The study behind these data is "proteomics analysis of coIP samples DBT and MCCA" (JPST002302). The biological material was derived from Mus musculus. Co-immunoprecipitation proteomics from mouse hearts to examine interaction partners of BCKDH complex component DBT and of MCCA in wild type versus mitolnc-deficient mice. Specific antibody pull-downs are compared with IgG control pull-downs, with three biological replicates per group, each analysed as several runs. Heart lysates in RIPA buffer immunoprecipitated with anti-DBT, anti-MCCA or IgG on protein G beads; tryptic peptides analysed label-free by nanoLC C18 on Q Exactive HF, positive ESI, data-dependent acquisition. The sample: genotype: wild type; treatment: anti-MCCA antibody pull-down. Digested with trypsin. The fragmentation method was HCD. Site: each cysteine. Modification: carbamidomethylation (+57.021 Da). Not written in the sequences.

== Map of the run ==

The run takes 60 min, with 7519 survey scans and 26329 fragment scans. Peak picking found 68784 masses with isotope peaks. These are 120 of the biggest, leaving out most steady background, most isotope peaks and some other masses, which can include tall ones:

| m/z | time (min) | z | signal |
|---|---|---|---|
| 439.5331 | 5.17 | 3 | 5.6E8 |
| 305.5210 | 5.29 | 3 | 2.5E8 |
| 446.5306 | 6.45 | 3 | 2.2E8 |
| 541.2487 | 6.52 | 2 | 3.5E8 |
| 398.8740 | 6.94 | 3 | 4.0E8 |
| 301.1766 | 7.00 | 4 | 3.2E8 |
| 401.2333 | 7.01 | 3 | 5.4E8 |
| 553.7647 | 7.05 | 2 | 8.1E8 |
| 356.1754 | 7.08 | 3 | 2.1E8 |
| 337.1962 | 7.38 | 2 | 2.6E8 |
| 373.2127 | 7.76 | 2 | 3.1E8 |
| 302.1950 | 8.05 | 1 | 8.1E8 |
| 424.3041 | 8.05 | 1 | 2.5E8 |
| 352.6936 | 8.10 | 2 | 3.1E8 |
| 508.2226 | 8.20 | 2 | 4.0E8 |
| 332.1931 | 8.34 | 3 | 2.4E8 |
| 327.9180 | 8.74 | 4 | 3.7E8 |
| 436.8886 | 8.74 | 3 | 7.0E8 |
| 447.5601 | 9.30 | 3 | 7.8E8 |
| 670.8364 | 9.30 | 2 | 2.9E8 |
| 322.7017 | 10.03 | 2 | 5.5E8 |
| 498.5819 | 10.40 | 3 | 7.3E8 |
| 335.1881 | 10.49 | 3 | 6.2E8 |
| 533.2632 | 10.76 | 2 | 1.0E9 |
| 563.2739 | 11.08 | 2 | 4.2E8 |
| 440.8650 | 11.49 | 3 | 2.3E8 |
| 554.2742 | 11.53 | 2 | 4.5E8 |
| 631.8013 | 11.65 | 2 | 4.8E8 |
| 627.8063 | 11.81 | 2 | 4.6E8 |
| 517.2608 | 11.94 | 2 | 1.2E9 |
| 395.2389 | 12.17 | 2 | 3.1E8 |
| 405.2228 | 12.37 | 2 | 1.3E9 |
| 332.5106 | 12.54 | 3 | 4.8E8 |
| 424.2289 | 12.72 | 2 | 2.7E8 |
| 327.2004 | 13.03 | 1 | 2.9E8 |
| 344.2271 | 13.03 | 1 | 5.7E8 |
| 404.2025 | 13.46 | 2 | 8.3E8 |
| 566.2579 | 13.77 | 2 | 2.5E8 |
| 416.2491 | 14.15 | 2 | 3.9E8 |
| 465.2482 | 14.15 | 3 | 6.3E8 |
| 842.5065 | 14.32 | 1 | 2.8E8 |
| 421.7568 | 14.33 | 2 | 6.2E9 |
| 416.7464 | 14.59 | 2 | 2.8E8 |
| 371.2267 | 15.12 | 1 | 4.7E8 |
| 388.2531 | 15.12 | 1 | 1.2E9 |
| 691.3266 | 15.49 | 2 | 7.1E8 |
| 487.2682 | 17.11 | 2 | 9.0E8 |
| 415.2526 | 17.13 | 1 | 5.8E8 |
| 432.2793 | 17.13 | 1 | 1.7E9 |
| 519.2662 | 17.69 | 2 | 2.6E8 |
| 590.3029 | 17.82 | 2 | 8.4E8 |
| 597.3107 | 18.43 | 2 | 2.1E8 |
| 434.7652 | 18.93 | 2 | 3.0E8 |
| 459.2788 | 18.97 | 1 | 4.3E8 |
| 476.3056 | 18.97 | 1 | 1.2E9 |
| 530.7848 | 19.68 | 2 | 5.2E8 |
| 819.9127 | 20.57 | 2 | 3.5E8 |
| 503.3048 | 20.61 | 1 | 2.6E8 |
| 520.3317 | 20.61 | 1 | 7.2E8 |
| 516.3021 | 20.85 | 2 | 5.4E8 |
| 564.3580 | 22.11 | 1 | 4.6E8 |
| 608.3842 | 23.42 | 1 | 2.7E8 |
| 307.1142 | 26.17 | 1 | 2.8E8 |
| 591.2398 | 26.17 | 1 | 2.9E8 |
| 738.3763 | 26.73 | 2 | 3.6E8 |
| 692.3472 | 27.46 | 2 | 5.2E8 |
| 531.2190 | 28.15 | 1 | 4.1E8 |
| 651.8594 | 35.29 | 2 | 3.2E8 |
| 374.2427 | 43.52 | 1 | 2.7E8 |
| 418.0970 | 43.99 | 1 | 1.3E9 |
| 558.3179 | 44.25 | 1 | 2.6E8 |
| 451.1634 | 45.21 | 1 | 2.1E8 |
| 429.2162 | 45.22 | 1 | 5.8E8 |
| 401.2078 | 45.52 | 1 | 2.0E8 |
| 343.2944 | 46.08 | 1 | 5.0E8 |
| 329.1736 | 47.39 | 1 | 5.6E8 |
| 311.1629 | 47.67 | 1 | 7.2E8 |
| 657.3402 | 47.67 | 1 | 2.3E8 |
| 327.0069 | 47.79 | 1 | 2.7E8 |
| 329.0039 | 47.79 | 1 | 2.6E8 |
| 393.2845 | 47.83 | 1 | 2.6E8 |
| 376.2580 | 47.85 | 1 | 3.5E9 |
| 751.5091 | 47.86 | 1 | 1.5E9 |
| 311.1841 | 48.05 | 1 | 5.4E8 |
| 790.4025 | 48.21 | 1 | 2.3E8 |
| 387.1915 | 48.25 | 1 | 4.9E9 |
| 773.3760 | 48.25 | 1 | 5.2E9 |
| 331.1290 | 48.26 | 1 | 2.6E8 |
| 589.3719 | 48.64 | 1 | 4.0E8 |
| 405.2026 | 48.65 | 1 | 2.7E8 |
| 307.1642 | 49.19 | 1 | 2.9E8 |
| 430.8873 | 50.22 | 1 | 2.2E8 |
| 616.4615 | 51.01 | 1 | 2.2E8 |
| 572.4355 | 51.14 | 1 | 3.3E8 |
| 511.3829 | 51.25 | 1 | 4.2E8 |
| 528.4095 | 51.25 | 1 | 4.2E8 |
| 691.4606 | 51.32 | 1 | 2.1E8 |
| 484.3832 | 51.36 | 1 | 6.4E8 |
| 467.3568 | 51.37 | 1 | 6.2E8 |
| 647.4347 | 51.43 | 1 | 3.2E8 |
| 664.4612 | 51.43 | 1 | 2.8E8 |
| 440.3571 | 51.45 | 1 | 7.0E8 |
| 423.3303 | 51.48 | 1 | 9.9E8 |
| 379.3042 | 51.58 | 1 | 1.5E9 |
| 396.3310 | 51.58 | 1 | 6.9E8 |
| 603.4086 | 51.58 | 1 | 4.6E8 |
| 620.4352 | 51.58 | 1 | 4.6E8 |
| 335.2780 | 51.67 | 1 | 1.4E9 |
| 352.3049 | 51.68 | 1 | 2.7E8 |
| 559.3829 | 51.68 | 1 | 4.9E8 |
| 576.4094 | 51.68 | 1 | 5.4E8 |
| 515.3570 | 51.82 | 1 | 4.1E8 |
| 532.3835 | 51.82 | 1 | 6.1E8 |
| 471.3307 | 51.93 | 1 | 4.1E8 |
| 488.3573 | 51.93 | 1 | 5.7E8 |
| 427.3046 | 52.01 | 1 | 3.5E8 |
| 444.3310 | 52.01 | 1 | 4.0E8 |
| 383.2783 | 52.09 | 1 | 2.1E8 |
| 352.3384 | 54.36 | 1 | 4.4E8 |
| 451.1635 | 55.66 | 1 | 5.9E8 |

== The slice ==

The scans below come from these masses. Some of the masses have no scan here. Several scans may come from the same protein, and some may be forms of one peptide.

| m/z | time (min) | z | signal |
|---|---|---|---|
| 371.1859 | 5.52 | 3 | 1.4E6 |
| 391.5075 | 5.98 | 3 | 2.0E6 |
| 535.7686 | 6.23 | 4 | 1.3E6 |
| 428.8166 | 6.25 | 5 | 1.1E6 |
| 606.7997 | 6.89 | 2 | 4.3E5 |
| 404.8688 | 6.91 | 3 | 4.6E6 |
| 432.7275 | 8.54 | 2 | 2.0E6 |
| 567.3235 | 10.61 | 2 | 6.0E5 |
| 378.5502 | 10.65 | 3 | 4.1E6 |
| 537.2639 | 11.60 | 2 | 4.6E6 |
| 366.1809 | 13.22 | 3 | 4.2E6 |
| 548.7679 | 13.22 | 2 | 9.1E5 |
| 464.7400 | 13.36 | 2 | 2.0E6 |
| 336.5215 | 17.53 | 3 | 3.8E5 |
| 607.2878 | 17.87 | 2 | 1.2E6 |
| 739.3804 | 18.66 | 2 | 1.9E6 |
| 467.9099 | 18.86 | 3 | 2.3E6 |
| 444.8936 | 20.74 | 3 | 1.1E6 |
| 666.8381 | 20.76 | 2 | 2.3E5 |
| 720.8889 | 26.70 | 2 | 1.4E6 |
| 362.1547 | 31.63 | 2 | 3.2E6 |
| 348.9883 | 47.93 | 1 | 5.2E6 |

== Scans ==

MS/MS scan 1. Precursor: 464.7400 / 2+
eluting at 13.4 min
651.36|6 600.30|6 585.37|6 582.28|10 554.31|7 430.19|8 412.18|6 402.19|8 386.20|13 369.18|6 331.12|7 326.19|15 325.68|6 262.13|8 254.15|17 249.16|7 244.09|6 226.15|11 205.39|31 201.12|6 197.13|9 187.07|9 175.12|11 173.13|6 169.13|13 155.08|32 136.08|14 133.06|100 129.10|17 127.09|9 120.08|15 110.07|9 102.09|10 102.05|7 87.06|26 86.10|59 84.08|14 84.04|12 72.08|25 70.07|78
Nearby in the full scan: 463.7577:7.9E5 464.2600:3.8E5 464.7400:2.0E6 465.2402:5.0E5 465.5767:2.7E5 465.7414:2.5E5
Fragment annotation: no assignments
Putative peptide: unknown

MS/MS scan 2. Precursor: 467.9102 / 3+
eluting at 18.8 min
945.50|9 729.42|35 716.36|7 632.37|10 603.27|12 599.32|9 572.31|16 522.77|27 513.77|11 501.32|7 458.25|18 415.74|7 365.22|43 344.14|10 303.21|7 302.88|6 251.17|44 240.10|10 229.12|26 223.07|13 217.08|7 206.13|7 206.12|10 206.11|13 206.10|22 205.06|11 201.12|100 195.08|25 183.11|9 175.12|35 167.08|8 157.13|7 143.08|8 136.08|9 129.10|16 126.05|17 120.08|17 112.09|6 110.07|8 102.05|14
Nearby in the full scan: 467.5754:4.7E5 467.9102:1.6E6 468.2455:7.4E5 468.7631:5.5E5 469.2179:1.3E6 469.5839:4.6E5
Fragment annotation: 102.05 immonium E; 112.09 immonium R-NH3; 175.12 y1; 201.12 a2; 217.08 internal DT; 229.12 b2; 303.21 y2; 344.14 b3; 415.74 y7++; 632.37 y5; 729.42 y6; 945.50 y8
Putative peptide: DLDLDTPSIEKR (high)

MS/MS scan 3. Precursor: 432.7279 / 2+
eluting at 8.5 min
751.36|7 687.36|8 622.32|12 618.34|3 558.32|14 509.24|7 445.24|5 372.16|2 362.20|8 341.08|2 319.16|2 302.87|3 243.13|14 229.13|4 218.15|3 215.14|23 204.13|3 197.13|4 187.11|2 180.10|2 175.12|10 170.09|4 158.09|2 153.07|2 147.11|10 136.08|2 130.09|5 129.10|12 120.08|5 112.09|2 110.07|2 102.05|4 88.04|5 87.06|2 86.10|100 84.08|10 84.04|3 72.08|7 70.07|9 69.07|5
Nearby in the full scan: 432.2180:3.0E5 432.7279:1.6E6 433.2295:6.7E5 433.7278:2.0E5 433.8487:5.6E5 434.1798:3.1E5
Fragment annotation: 84.04 immonium E-H2O; 84.08 immonium K-NH3; 86.10 immonium L/I; 102.05 immonium E; 129.10 y1-H2O; 130.09 y1-NH3; 147.11 y1; 215.14 a2; 218.15 y2; 243.13 b2; 362.20 y4; 445.24 y5-CH4SO; 509.24 y5; 558.32 y6-CH4SO; 622.32 y6; 687.36 y7-CH4SO; 751.36 y7
Putative peptide: IEIM(ox)GSAK (high)

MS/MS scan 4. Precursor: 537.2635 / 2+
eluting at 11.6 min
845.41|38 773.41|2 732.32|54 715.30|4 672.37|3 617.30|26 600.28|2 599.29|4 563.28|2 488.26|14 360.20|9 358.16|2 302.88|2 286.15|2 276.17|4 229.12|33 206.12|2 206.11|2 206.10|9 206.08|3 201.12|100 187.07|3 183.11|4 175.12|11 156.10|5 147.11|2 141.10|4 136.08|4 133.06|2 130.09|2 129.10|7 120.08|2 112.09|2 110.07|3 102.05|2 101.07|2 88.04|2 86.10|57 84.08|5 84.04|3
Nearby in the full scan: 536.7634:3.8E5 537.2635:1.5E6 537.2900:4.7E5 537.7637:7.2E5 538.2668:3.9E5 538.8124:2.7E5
Fragment annotation: 84.04 immonium E-H2O; 86.10 immonium L/I; 88.04 a1; 101.07 immonium Q; 102.05 immonium E; 112.09 immonium R-NH3; 175.12 y1; 201.12 a2; 229.12 b2; 286.15 y2-NH3; 358.16 internal IDE; 360.20 y3; 488.26 y4; 599.29 y5-H2O; 600.28 y5-NH3; 617.30 y5; 715.30 y6-NH3; 732.32 y6; 845.41 y7
Putative peptide: DIIDEQGQR (high)

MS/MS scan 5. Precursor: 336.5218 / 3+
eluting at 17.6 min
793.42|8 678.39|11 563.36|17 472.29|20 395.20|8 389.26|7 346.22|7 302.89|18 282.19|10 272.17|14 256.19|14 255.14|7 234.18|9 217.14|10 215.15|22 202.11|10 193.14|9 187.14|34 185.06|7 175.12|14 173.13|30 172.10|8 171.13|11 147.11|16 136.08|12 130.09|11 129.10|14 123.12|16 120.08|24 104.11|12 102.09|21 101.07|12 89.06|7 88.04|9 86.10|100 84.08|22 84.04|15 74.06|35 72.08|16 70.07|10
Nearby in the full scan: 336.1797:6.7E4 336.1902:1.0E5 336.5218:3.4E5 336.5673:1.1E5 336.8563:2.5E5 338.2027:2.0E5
Fragment annotation: 74.06 y1++; 84.08 immonium K-NH3; 86.10 immonium L/I; 88.04 immonium D; 120.08 immonium F; 129.10 y1-H2O; 130.09 y1-NH3; 147.11 y1; 187.14 a2; 282.19 y4++; 563.36 y4; 678.39 y5; 793.42 y6
Putative peptide: TLDDFRIK (high)

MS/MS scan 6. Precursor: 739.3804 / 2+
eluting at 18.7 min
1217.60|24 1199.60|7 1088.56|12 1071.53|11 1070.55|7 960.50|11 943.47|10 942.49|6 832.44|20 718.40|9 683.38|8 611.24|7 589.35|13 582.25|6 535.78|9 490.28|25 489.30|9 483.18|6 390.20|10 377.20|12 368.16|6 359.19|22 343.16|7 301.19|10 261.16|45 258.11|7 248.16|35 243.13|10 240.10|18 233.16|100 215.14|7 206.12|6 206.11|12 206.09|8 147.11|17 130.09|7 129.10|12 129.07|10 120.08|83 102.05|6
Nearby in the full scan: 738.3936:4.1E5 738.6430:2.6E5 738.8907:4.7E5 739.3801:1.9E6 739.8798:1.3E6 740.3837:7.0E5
Fragment annotation: 102.05 immonium E; 120.08 immonium F; 129.10 y1-H2O; 130.09 y1-NH3; 147.11 y1; 215.14 internal LE-CO; 233.16 a2; 240.10 internal EQ-H2O; 243.13 internal LE; 248.16 y2; 258.11 internal EQ; 261.16 b2; 343.16 internal NQ(deam)V; 359.19 y3-H2O; 377.20 y3; 390.20 b3; 490.28 y4; 535.78 y9-H2O++; 589.35 y5; 718.40 y6; 832.44 y7; 942.49 y8-H2O; 943.47 y8-NH3; 960.50 y8; 1070.55 y9-H2O; 1071.53 y9-NH3; 1088.56 y9; 1199.60 y10-H2O; 1217.60 y10
Putative peptide: FLEQQNQ(deam)VLETK (fairly high); alternatively FLEQQN(deam)QVLETK (very low)

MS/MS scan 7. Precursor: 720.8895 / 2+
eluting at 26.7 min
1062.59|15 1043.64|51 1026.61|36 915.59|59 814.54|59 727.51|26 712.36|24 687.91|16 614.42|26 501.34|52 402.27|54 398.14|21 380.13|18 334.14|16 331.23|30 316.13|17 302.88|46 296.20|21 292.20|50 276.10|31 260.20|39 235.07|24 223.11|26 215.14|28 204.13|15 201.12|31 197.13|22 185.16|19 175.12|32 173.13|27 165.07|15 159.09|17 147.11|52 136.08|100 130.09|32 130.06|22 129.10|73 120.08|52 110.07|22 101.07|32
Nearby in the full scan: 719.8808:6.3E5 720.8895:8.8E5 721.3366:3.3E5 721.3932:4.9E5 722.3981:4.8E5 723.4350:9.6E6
Fragment annotation: 101.07 immonium Q; 129.10 y1-H2O; 130.09 y1-NH3; 136.08 immonium Y; 147.11 y1; 173.13 internal SL-CO; 201.12 internal SL; 223.11 a2; 235.07 internal SM(ox); 260.20 y2; 276.10 internal M(ox)Q; 331.23 y3; 334.14 b3-CH4SO; 380.13 b3-H2O; 398.14 b3; 402.27 y4; 501.34 y5; 614.42 y6; 727.51 y7; 814.54 y8; 915.59 y9; 1026.61 y10-NH3; 1043.64 y10
Putative peptide: YSM(ox)QTSLIVAALK (high)

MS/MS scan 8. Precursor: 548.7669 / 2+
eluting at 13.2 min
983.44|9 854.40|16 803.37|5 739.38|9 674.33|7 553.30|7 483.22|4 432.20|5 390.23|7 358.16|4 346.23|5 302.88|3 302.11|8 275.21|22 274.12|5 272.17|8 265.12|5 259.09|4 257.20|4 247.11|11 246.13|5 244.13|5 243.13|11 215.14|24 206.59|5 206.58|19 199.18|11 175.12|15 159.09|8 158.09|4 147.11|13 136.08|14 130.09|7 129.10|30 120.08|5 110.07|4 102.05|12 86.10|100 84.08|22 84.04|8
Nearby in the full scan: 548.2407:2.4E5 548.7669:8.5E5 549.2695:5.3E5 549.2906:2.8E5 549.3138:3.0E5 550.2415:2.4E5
Fragment annotation: 84.08 immonium K-NH3; 86.10 immonium L/I; 129.10 y1-H2O; 130.09 y1-NH3; 136.08 immonium Y; 147.11 y1; 159.09 immonium W; 215.14 a2; 243.13 b2; 244.13 internal DK; 257.20 y2-H2O; 274.12 internal DW-CO; 275.21 y2; 302.11 internal DW; 358.16 b3; 390.23 y3; 483.22 y7-H2O++; 553.30 y4; 739.38 y5; 854.40 y6; 983.44 y7
Putative peptide: IQ(deam)DWYDKK (high)

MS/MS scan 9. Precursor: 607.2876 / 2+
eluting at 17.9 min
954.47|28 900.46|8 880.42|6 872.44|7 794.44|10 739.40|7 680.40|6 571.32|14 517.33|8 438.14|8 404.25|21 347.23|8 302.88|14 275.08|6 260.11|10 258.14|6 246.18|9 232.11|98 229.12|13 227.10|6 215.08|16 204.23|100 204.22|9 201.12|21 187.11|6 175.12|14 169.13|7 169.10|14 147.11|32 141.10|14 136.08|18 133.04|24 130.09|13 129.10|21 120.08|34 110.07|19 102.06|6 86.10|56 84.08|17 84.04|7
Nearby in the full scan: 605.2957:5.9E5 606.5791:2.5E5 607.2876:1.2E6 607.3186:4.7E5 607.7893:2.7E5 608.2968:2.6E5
Fragment annotation: 84.08 immonium K-NH3; 86.10 immonium L/I; 129.10 y1-H2O; 130.09 y1-NH3; 133.04 a1; 136.08 immonium Y; 147.11 y1; 201.12 internal TV; 232.11 a2; 246.18 y2; 258.14 internal GTV; 260.11 b2; 275.08 internal CN; 347.23 y3; 404.25 y4; 438.14 internal CNY; 517.33 y5; 680.40 y6; 794.44 y7; 954.47 y8
Putative peptide: CVCNYLGTVK (high)

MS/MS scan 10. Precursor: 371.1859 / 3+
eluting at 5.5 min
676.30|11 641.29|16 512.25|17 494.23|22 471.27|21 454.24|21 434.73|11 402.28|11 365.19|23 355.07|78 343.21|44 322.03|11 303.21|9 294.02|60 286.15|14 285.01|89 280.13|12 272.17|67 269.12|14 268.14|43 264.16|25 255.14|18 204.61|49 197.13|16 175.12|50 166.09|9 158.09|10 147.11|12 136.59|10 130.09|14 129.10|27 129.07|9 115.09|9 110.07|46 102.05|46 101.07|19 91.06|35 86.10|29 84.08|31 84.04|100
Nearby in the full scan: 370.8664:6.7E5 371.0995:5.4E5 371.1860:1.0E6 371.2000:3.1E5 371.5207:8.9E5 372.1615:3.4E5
Fragment annotation: 84.04 immonium E-H2O; 101.07 immonium Q; 102.05 a1; 136.59 y2++; 158.09 y1-NH3; 175.12 y1; 255.14 y2-NH3; 268.14 b2-H2O; 269.12 b2-NH3; 272.17 y2; 286.15 b2; 343.21 y3; 365.19 b3-H2O; 454.24 y4-NH3; 471.27 y4; 494.23 b4-H2O; 512.25 b4; 641.29 b5
Putative peptide: ERPEEQAPR (high)

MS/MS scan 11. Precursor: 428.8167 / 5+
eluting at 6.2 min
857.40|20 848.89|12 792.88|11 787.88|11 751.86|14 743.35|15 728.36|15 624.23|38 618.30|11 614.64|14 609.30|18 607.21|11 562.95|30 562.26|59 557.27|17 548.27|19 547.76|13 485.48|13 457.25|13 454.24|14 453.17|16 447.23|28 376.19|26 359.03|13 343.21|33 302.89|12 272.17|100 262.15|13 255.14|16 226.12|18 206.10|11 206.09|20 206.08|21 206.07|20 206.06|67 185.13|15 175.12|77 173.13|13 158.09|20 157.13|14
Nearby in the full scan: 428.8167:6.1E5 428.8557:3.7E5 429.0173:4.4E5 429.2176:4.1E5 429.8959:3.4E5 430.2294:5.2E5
Compared with scan 10, the neutral mass is about 1028.51 Da heavier. Recurring here: that scan's y1, y2 and y3.
Fragment annotation: 157.13 a2; 158.09 y1-NH3; 175.12 y1; 185.13 b2; 255.14 y2-NH3; 272.17 y2; 343.21 y3; 454.24 y4-NH3; 547.76 y9-NH3++; 557.27 b14+++; 614.64 y15+++; 728.36 y12++; 792.88 y13++; 848.89 y14-NH3++; 857.40 y14++
Putative peptide: LANKEESEKERPEEQAPR (high)

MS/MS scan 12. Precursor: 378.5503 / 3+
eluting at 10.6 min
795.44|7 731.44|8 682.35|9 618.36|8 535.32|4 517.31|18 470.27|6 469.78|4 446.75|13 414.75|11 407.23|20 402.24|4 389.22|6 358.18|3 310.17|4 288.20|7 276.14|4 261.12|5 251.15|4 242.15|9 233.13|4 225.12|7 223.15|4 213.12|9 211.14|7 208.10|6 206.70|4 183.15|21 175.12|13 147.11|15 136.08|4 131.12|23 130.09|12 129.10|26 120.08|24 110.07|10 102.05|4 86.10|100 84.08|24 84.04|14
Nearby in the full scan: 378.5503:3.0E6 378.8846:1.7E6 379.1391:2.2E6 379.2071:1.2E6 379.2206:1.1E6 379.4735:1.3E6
Fragment annotation: 84.04 immonium Q-NH3; 84.08 immonium K-NH3; 86.10 immonium L/I; 129.10 y1-H2O; 130.09 y1-NH3; 136.08 immonium Y; 147.11 y1; 183.15 internal PL-CO; 211.14 internal PL; 225.12 b2-NH3; 242.15 b2; 261.12 internal LM(ox); 276.14 internal M(ox)K; 310.17 y2; 358.18 internal PLM(ox); 389.22 y3-H2O; 407.23 y3; 414.75 y7-CH4SO++; 446.75 y7++; 517.31 y4-H2O; 535.32 y4; 618.36 y5-CH4SO; 682.35 y5; 731.44 y6-CH4SO; 795.44 y6
Putative peptide: IQPLM(ox)KPYK (high)

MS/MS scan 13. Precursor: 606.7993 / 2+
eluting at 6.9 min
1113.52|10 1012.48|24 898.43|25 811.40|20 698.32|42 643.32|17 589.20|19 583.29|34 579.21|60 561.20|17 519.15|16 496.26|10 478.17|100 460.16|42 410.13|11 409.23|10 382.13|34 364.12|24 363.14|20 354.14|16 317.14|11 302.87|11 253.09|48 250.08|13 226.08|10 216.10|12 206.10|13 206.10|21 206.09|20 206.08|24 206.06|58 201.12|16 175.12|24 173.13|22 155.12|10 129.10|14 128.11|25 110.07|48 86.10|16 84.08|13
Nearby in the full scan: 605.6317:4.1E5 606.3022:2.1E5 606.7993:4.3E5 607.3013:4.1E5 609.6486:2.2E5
Fragment annotation: 86.10 immonium L/I; 110.07 immonium H; 173.13 a2; 175.12 y1; 201.12 b2; 409.23 y3; 496.26 y4; 583.29 y5; 698.32 y6; 811.40 y7; 898.43 y8; 1012.48 y9; 1113.52 y10
Putative peptide: VTNSLDSSPHR (high)

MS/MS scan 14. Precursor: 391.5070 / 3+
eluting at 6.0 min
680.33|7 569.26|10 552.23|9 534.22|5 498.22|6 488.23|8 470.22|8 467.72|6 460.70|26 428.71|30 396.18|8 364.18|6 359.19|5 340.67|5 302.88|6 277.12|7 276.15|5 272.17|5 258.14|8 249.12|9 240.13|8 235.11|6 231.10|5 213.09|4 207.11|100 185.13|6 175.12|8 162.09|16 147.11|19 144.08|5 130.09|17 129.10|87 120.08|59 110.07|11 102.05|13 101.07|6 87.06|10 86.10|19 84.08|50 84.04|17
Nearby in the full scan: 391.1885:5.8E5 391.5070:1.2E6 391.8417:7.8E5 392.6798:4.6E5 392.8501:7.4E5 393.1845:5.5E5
Fragment annotation: 84.04 immonium E-H2O; 84.08 immonium K-NH3; 102.05 immonium E; 120.08 immonium F; 129.10 y1-H2O; 130.09 y1-NH3; 147.11 y1; 207.11 a2; 235.11 b2; 249.12 internal FE-CO; 258.14 y2-H2O; 276.15 y2; 277.12 internal FE; 340.67 y5++; 359.19 y3-CH4SO; 396.18 y6-H2O++; 460.70 y7-H2O++; 488.23 y4-CH4SO; 534.22 y4-H2O; 552.23 y4; 680.33 y5
Putative peptide: SFEEKEM(ox)EK (high)

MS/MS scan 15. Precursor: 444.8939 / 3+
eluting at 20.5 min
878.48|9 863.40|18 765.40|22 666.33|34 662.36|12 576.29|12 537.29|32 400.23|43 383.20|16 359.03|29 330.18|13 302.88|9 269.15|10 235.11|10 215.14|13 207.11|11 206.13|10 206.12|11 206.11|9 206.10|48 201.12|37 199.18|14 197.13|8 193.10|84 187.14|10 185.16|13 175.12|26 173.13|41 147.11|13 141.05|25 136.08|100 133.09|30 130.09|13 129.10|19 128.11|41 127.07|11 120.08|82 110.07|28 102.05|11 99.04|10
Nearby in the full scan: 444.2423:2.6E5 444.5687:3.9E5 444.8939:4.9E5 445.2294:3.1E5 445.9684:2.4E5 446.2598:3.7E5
Fragment annotation: 102.05 immonium E; 110.07 immonium H; 120.08 immonium F; 136.08 immonium Y; 173.13 internal SL-CO; 175.12 y1; 193.10 a2; 201.12 internal SL; 207.11 internal FS-CO; 235.11 internal FS; 269.15 y4++; 383.20 y6++; 400.23 y3; 537.29 y4; 666.33 y5; 765.40 y6; 878.48 y7
Putative peptide: GYFSLVEHPQR (high)

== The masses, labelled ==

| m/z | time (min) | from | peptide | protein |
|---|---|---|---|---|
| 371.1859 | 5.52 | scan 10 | ERPEEQAPR | Ryr2 |
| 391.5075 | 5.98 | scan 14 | SFEEKEM(ox)EK | Ryr2 (or a close relative) |
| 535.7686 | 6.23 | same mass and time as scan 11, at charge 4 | LANKEESEKERPEEQAPR | Ryr2 |
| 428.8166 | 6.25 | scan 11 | LANKEESEKERPEEQAPR | Ryr2 |
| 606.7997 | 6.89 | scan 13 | VTNSLDSSPHR | Ryr2 |
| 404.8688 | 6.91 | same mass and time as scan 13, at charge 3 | VTNSLDSSPHR | Ryr2 |
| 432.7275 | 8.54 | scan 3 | IEIM(ox)GSAK | Ryr2 |
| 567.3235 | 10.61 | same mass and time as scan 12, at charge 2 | IQPLM(ox)KPYK | Ryr2 |
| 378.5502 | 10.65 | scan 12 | IQPLM(ox)KPYK | Ryr2 |
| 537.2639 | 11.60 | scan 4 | DIIDEQGQR | Ryr2 |
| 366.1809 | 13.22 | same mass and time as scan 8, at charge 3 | IQ(deam)DWYDKK | KRT9 of Homo sapiens (or a close relative), a contaminant |
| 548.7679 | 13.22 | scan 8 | IQ(deam)DWYDKK | KRT9 of Homo sapiens (or a close relative), a contaminant |
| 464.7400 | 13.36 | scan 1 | no label | - |
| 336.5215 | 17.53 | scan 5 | TLDDFRIK | KRT9 of Homo sapiens (or a close relative), a contaminant |
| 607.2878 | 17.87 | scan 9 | CVCNYLGTVK | Lamb1 |
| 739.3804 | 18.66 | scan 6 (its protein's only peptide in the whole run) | FLEQQNQ(deam)VLETK (site uncertain) | Krt72 (or a close relative), a contaminant (rests on one peptide) |
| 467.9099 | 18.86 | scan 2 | DLDLDTPSIEKR | Ryr2 |
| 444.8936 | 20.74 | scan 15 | GYFSLVEHPQR | Ryr2 |
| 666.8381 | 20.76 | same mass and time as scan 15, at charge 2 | GYFSLVEHPQR | Ryr2 |
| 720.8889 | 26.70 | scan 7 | YSM(ox)QTSLIVAALK | Ryr2 |
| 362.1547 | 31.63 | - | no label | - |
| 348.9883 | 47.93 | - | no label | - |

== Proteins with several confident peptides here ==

- Scans 2, 3, 4, 7, 10, 11, 12, 13, 14 and 15: 10 peptides of Ryanodine receptor 2 (Ryr2, E9Q401). These scans cover residues 2752-2760, 2908-2919, 3458-3470, 3570-3580, 3712-3720, 3895-3903, 4135-4142, 4214-4231 and 4542-4552 of its 4966 residues. 1 of the peptides could also come from a close relative.
- Scans 5 and 8: 2 peptides of Keratin, type I cytoskeletal 9 (KRT9, P35527, Homo sapiens), a common contaminant. These scans cover residues 185-192 and 235-242 of its 623 residues.